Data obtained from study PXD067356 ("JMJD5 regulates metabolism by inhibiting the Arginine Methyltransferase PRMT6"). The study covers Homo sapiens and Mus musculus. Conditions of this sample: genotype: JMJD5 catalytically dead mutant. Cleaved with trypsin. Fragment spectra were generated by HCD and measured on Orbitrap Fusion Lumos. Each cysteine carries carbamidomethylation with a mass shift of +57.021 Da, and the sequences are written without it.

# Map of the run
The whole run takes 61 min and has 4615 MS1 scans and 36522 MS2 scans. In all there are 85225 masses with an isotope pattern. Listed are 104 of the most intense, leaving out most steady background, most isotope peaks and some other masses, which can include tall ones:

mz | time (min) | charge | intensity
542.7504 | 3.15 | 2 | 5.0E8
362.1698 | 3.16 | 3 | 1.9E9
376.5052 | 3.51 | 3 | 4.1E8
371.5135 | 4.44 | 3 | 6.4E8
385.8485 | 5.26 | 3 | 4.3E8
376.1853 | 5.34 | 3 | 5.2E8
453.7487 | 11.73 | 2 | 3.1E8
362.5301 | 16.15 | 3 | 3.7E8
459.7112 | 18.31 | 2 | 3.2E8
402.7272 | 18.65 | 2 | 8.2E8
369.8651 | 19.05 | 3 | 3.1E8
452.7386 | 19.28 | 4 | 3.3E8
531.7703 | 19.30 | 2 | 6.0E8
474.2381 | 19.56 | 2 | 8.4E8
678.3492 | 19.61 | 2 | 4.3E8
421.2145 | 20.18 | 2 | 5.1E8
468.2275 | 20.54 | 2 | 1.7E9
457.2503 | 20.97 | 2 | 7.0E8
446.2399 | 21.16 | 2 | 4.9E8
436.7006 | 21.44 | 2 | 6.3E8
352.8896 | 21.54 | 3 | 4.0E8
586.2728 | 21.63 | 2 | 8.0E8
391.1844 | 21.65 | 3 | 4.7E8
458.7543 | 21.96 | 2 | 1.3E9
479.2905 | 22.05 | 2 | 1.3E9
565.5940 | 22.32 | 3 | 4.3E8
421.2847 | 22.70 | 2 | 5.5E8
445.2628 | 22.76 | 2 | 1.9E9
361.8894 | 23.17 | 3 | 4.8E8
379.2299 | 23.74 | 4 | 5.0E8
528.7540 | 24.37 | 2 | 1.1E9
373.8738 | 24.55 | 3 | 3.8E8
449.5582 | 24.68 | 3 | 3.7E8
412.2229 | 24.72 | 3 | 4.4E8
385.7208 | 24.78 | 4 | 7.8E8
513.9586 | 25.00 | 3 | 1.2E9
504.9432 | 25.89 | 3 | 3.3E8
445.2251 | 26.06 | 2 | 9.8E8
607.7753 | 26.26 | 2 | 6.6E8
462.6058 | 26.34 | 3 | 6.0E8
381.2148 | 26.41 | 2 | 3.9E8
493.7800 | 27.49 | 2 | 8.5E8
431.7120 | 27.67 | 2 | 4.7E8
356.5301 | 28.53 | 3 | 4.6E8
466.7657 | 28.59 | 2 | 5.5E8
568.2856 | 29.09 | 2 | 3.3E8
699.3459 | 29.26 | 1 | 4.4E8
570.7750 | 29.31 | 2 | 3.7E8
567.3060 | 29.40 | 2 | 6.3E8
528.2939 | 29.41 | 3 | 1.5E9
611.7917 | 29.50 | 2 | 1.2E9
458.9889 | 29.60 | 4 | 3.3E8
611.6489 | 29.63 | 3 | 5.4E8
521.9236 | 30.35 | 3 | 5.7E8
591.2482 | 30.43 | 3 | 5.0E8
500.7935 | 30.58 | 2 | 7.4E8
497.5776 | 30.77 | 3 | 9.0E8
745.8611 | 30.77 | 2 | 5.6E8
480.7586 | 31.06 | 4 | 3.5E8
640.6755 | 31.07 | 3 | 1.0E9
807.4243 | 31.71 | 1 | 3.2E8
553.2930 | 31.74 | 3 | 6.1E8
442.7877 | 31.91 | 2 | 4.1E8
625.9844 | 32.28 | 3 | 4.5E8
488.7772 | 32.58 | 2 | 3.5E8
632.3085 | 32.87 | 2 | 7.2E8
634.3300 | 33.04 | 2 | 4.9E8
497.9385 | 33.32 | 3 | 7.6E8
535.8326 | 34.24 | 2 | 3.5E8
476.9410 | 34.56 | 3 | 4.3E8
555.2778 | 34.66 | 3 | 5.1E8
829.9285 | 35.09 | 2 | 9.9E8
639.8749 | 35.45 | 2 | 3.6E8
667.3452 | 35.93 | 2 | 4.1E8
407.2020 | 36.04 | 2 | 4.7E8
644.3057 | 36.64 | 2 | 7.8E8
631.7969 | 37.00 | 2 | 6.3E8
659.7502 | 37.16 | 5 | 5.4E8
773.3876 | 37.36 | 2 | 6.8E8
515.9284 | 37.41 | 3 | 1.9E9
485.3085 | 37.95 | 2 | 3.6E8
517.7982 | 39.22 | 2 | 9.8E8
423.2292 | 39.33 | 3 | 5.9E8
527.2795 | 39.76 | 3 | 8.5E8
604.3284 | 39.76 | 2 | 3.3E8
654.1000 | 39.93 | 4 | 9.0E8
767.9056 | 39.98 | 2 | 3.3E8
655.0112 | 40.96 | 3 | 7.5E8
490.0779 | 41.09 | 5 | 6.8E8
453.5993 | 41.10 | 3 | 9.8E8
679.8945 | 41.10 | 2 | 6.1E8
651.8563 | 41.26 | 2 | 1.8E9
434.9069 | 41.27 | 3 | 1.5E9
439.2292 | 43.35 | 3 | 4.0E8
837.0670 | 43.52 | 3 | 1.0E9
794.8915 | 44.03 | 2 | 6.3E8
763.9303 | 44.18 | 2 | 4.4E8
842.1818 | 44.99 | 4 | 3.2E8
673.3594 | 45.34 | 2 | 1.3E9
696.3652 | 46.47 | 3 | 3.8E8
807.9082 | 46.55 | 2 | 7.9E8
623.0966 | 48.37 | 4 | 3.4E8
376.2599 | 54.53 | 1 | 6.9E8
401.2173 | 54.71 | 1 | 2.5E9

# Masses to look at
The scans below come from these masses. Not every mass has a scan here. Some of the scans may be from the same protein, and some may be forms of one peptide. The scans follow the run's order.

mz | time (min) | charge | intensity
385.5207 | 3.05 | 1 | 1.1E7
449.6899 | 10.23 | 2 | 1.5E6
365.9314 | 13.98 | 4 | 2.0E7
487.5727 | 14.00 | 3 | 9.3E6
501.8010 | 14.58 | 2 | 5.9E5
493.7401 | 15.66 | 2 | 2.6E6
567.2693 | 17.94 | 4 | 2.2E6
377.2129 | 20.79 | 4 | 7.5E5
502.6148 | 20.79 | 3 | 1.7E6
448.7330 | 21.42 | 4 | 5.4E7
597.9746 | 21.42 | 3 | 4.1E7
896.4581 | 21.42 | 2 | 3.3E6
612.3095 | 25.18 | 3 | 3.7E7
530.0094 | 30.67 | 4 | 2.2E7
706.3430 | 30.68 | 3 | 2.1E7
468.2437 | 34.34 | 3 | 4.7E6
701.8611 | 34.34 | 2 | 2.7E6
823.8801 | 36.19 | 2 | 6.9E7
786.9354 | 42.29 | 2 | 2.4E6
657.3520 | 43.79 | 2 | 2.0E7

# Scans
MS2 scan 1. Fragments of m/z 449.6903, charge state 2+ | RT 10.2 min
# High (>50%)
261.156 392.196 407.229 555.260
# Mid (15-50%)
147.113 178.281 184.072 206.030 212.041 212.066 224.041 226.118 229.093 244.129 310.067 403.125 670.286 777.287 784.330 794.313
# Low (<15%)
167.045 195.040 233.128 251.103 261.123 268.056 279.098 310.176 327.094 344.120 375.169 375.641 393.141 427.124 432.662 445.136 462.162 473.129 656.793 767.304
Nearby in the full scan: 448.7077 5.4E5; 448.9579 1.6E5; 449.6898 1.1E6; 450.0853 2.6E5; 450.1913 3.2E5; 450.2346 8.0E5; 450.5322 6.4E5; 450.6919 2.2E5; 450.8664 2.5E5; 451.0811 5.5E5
Sequences that fit:
1) NNDYMNK	99%
Protein: Breast cancer type 2 susceptibility protein (BRCA2, P51587)
Explained peaks: 392.196 is y3, 261.156 is y2, 555.260 is y4, 670.286 is y5, 147.113 is y1, 212.066 is b2-17, 244.129 is y2-17, 784.330 is y6, 229.093 is b2, 767.304 is y6-17, 375.169 is y3-17, 327.094 is b3-17, 279.098 is DY internal, 393.141 is NDY internal, 344.120 is b3, 251.103 is DY-28 internal

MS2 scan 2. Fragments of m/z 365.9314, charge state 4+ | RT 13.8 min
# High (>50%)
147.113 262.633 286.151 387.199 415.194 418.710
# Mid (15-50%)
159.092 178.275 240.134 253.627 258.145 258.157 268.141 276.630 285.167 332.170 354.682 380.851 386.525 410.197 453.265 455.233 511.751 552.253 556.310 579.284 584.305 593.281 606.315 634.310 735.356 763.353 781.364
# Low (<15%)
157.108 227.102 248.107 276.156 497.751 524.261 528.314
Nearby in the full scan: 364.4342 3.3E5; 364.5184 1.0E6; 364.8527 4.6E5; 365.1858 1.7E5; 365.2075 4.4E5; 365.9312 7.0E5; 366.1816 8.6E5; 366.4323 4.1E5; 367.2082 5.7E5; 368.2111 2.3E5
Sequences that fit:
1) REEHQRWYEK	99%
Protein: Afadin (AFDN, P55196)
Explained peaks: 415.194 is b3, 387.199 is a3, 286.151 is b2, 147.113 is y1, 418.710 is b6^2+, 159.092 is imm W, 552.253 is b4, 579.284 is y8-18^2+, 258.145 is y2-18, 455.233 is y6^2+, 593.281 is b8^2+, 511.751 is b7^2+, 276.630 is b4^2+, 634.310 is QRWY internal, 285.167 is QR internal, 258.157 is a2, 268.141 is b2-18, 410.197 is b6-17^2+, 524.261 is a4, 276.156 is y2

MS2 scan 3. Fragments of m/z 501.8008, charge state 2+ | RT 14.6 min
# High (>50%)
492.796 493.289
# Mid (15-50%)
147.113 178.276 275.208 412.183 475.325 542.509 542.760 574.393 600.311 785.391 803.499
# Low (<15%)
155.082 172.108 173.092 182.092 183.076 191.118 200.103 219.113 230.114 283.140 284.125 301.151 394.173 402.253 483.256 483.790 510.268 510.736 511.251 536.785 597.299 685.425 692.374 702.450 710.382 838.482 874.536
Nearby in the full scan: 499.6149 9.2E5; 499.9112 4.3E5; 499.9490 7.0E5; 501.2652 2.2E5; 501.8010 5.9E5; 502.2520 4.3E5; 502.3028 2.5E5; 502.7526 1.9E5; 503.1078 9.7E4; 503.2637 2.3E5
Sequences that fit:
1) QATQVSIKK	99%
Protein: Breast cancer type 2 susceptibility protein (BRCA2, P51587)
Explained peaks: 492.796 is p-18^2+, 493.289 is p-17^2+, 475.325 is y4, 803.499 is y7, 275.208 is y2, 147.113 is y1, 574.393 is y5, 412.183 is b4-17, 172.108 is a2, 155.082 is AT-18 internal, 284.125 is b3-17, 702.450 is y6, 874.536 is y8, 402.253 is y7^2+, 710.382 is b7-18, 230.114 is TQ internal, 200.103 is b2, 597.299 is b6-18, 511.251 is b5-17, 283.140 is b3-18, 685.425 is y6-17, 301.151 is b3, 838.482 is b8-18, 183.076 is b2-17, 182.092 is b2-18, 173.092 is AT internal, 510.268 is b5-18

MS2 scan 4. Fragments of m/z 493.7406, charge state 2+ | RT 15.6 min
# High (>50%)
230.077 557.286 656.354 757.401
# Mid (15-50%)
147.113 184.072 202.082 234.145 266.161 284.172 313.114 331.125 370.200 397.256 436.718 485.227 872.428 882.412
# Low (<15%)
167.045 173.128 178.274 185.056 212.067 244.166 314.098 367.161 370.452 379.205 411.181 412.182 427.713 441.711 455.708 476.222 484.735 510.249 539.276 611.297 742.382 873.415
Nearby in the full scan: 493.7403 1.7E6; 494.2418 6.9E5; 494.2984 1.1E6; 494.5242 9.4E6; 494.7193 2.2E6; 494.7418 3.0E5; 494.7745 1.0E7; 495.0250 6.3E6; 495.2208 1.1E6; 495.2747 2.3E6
Sequences that fit:
1) NDTVCIHK	99%
Protein: Breast cancer type 2 susceptibility protein (BRCA2, P51587)
Explained peaks: 757.401 is y6, 557.286 is y4, 656.354 is y5, 230.077 is b2, 284.172 is y2, 872.428 is y7, 202.082 is a2, 147.113 is y1, 370.200 is y6-18^2+, 485.227 is p-17^2+, 266.161 is y2-18, 313.114 is b3-18, 436.718 is y7^2+, 331.125 is b3, 397.256 is y3, 379.205 is y6^2+, 314.098 is b3-17, 427.713 is y7-18^2+, 412.182 is b4-18, 411.181 is CIH internal, 539.276 is y4-18, 484.735 is p-18^2+, 212.067 is b2-18, 510.249 is VCIH internal

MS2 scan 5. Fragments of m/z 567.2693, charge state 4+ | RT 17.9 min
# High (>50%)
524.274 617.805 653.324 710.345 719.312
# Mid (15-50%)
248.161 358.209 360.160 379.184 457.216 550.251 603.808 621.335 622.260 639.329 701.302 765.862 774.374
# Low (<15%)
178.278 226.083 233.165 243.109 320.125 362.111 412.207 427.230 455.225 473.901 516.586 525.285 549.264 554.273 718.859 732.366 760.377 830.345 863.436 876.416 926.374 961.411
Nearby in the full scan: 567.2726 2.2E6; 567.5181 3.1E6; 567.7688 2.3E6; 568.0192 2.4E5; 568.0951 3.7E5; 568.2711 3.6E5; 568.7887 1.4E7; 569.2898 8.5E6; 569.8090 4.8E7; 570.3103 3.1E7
Sequences that fit:
1) NRADHRSSPNVANQPPS(ph)PGGK	90%
Protein: Afadin (AFDN, P55196)
Explained peaks: 719.312 is y7, 617.805 is b11^2+, 653.324 is b12^2+, 710.345 is b13^2+, 457.216 is b4, 360.160 is y7^2+, 621.335 is y7-98, 701.302 is y7-18, 774.374 is b14^2+, 358.209 is y4, 622.260 is y6, 765.862 is b14-17^2+, 379.184 is b10^3+, 427.230 is y5-98, 961.411 is y9, 362.111 is PPS(ph) internal, 516.586 is b14^3+, 830.345 is y8-17, 243.109 is NQ internal, 473.901 is b13^3+, 732.366 is b6-18, 863.436 is y9-98, 412.207 is b11^3+

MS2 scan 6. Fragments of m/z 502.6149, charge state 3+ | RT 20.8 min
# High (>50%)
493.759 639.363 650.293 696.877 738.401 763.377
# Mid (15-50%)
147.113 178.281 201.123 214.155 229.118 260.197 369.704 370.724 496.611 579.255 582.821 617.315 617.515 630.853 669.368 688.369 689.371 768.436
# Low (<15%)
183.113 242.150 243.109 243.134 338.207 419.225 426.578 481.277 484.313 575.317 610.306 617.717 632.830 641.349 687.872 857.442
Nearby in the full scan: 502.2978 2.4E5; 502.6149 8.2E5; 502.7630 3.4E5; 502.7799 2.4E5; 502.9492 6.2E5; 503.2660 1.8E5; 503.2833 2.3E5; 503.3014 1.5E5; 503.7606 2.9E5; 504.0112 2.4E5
Sequences that fit:
1) LDLGRNVPNSRHK	99%
Protein: Breast cancer type 2 susceptibility protein (BRCA2, P51587)
Explained peaks: 696.877 is y12^2+, 639.363 is y11^2+, 738.401 is y6, 582.821 is y10^2+, 147.113 is y1, 768.436 is b7, 669.368 is b6, 229.118 is b2, 369.704 is y6^2+, 496.611 is p-18^3+, 688.369 is y12-17^2+, 201.123 is a2, 630.853 is y11-17^2+, 641.349 is y5, 426.578 is y11^3+, 687.872 is y12-18^2+

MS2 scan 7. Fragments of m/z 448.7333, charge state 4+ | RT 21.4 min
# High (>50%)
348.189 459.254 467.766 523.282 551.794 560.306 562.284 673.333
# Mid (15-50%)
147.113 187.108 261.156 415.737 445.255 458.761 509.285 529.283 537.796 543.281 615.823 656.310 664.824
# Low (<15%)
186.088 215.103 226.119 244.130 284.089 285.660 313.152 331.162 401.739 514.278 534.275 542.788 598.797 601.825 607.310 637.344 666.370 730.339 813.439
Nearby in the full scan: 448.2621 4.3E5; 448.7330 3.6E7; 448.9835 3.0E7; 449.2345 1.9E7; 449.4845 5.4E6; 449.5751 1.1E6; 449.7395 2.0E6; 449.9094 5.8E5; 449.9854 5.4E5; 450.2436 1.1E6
Sequences that fit:
1) ERQRLFSQGQDVSNK	99%
Protein: Afadin (AFDN, P55196)
Explained peaks: 348.189 is y3, 551.794 is b9^2+, 562.284 is y5, 459.254 is b7^2+, 523.282 is b8^2+, 673.333 is b11^2+, 543.281 is b9-17^2+, 415.737 is b6^2+, 261.156 is y2, 664.824 is b11-17^2+, 615.823 is b10^2+, 187.108 is VS internal, 147.113 is y1, 607.310 is b10-17^2+, 730.339 is y7-17, 244.130 is y2-17, 331.162 is y3-17, 542.788 is b9-18^2+, 813.439 is b6-17, 215.103 is DV internal, 514.278 is b8-18^2+, 186.088 is QG internal, 666.370 is b5-17, 285.660 is b4^2+

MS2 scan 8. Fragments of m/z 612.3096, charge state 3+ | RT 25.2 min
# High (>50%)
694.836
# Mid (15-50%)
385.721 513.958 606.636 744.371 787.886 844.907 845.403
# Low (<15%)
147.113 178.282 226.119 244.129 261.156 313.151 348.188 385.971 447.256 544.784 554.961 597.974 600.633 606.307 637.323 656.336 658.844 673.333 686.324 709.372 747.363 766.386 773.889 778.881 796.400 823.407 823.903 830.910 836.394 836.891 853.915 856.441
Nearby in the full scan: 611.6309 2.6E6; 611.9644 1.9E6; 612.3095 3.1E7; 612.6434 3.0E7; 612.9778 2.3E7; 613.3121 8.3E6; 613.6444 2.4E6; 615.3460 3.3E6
Sequences that fit:
1) (carb)-ERQRLFSQGQDVSNK	30%
Protein: Afadin (AFDN, P55196), if the peptide is right
Explained peaks: 694.836 is b11^2+, 845.403 is b14^2+ M+1, 606.636 is p-17^3+, 787.886 is b13^2+, 844.907 is b14^2+, 744.371 is b12^2+, 447.256 is y4, 778.881 is b13-18^2+, 261.156 is y2, 606.307 is p-18^3+, 686.324 is b11-17^2+, 348.188 is y3, 836.891 is b14-17^2+ M+1, 836.394 is b14-17^2+, 637.323 is b10^2+, 147.113 is y1, 244.129 is y2-17, 544.784 is b8^2+, 856.441 is b6-17, 554.961 is y14^3+, 709.372 is b5-17, 747.363 is y7

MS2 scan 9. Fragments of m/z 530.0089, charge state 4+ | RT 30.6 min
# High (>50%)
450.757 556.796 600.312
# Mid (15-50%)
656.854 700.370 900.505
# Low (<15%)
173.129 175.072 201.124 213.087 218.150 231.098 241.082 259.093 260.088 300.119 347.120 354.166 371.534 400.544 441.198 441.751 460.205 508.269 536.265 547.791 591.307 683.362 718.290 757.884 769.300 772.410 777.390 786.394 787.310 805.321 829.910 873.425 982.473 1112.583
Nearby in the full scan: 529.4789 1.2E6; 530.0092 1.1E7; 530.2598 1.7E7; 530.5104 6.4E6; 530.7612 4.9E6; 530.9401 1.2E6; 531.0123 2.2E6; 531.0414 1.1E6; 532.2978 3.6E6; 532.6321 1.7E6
Sequences that fit:
1) EELSSGDSLSPDPWKRDAK	99%
Protein: Afadin (AFDN, P55196)
Explained peaks: 600.312 is y10^2+, 556.796 is y9^2+, 450.757 is y7^2+, 900.505 is y7, 656.854 is y11^2+, 700.370 is y12^2+, 508.269 is y8^2+, 218.150 is y2, 787.310 is b8-18, 786.394 is y14^2+, 805.321 is b8, 213.087 is PD internal, 354.166 is b3-18, 591.307 is y10-18^2+, 441.198 is b4-18, 371.534 is y9^3+, 259.093 is b2, 241.082 is b2-18, 829.910 is y15^2+, 441.751 is y7-18^2+, 300.119 is SPD internal, 201.124 is y2-17, 400.544 is y10^3+, 777.390 is y14-18^2+, 347.120 is SSGD internal, 683.362 is PWKRD internal, 757.884 is y13^2+, 718.290 is b7, 873.425 is y16^2+, 547.791 is y9-18^2+, 231.098 is a2, 260.088 is SGD internal, 175.072 is SS internal, 1112.583 is y9

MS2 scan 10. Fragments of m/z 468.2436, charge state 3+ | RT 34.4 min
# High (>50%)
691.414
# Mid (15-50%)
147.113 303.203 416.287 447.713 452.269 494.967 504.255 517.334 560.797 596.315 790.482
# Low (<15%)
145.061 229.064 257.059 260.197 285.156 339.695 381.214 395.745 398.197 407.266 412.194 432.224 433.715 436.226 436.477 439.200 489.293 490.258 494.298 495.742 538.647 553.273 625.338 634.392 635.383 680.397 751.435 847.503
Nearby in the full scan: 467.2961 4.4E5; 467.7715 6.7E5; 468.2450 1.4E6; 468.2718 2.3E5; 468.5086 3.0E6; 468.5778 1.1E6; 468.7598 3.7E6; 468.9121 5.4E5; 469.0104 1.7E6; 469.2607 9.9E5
Sequences that fit:
1) NSHITPQMLFSK	90%
Protein: Breast cancer type 2 susceptibility protein (BRCA2, P51587)
Explained peaks: 147.113 is y1, 625.338 is y5, 553.273 is b5, 381.214 is y3, 494.298 is y4

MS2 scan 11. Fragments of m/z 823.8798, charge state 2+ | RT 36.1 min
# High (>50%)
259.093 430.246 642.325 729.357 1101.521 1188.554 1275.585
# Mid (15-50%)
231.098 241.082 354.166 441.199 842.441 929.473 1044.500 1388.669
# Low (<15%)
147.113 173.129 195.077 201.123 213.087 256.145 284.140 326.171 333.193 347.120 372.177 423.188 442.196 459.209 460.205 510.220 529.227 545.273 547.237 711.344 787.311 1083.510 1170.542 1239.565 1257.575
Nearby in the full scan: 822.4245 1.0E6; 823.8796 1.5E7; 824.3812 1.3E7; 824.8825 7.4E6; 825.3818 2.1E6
Relative to scan 9, this peptide measures about 470.26 Da lighter. The peaks in common include scan 9's b2. Shifted by that mass: scan 9's y7 to 430.246 (y3 here), y9 to 642.325 (y5 here).
Sequences that fit:
1) EELSSGDSLSPDPWK	99%
Protein: Afadin (AFDN, P55196)
Explained peaks: 1275.585 is y12, 430.246 is y3, 1188.554 is y11, 259.093 is b2, 1101.521 is y10, 642.325 is y5, 729.357 is y6, 929.473 is y8, 231.098 is a2, 1388.669 is y13, 241.082 is b2-18, 354.166 is b3-18, 1044.500 is y9, 842.441 is y7, 441.199 is b4-18, 284.140 is PW internal, 372.177 is b3, 201.123 is LS internal, 1257.575 is y12-18, 213.087 is PD internal, 333.193 is y2, 347.120 is SSGD internal, 173.129 is LS-28 internal, 1170.542 is y11-18, 545.273 is y4, 787.311 is b8-18, 256.145 is PW-28 internal, 459.209 is b4, 147.113 is y1, 1083.510 is y10-18, 711.344 is y6-18

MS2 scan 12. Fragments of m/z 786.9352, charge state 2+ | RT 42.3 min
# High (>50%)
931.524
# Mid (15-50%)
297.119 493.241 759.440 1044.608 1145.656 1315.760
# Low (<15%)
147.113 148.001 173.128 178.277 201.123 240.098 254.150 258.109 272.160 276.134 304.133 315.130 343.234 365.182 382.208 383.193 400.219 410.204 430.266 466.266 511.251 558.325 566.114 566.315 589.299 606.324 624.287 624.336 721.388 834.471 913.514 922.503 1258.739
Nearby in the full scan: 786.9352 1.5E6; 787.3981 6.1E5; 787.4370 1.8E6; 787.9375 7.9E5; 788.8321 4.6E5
Sequences that fit:
1) EQGLTLPLYQSPVK	99%
Protein: Breast cancer type 2 susceptibility protein (BRCA2, P51587)
Explained peaks: 931.524 is y8, 1145.656 is y10, 1044.608 is y9, 1315.760 is y12, 297.119 is b3-18, 511.251 is b5-18, 240.098 is b2-18, 430.266 is y4, 315.130 is b3, 721.388 is y6, 466.266 is y8^2+, 258.109 is b2, 254.150 is GLT-18 internal, 343.234 is y3, 589.299 is PLYQS internal, 558.325 is y5, 1258.739 is y11, 410.204 is b4-18, 624.336 is b6-18, 147.113 is y1, 272.160 is GLT internal, 400.219 is QGLT internal, 834.471 is y7, 913.514 is y8-18

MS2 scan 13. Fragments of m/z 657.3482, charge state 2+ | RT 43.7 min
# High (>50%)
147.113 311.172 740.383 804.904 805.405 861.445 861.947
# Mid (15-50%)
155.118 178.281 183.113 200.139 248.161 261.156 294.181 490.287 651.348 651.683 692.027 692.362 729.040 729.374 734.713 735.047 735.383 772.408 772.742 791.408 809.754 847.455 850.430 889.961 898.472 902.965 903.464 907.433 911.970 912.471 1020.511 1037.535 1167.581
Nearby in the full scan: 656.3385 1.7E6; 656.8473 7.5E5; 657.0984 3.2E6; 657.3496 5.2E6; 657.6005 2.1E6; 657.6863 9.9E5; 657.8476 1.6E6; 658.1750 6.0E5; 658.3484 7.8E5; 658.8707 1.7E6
Sequences that fit:
1) ERPTFFEIFK	90%
Protein: Breast cancer type 2 susceptibility protein (BRCA2, P51587)
Explained peaks: 147.113 is y1, 907.433 is b7, 1020.511 is b8, 294.181 is y2, 1167.581 is b9

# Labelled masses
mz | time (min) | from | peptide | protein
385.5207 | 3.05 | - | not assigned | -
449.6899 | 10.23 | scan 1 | NNDYMNK | BRCA2
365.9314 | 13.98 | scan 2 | REEHQRWYEK | AFDN
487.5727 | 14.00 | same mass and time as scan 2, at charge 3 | REEHQRWYEK | AFDN
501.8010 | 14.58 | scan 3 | QATQVSIKK | BRCA2
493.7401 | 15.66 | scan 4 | NDTVCIHK | BRCA2
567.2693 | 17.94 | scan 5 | NRADHRSSPNVANQPPS(ph)PGGK | AFDN
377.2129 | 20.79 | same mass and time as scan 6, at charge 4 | LDLGRNVPNSRHK | BRCA2
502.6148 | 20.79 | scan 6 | LDLGRNVPNSRHK | BRCA2
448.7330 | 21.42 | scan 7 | ERQRLFSQGQDVSNK | AFDN
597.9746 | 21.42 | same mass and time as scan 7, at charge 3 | ERQRLFSQGQDVSNK | AFDN
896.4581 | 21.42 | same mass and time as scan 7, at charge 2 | ERQRLFSQGQDVSNK | AFDN
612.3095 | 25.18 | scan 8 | (carb)-ERQRLFSQGQDVSNK (only a guess) | AFDN, if the peptide is right
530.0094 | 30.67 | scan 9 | EELSSGDSLSPDPWKRDAK | AFDN
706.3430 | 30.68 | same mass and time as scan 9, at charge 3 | EELSSGDSLSPDPWKRDAK | AFDN
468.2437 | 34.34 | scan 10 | NSHITPQMLFSK | BRCA2
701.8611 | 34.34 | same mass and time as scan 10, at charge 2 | NSHITPQMLFSK | BRCA2
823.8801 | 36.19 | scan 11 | EELSSGDSLSPDPWK | AFDN
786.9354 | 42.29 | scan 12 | EQGLTLPLYQSPVK | BRCA2
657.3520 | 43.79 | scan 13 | ERPTFFEIFK | BRCA2

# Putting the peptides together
- Scans 1, 3, 4, 6, 10, 12 and 13: 7 peptides of Breast cancer type 2 susceptibility protein (BRCA2, P51587). These scans cover residues 7-16, 83-96, 103-115, 937-945, 986-992, 1083-1094 and 1344-1351 of its 3418 residues.
- Scans 2, 5, 7, 9 and 11: 5 peptides of Afadin (AFDN, P55196). These scans cover residues 1166-1186, 1412-1421, 1503-1521 and 1793-1807 of its 1824 residues. Scan 8 may belong here too.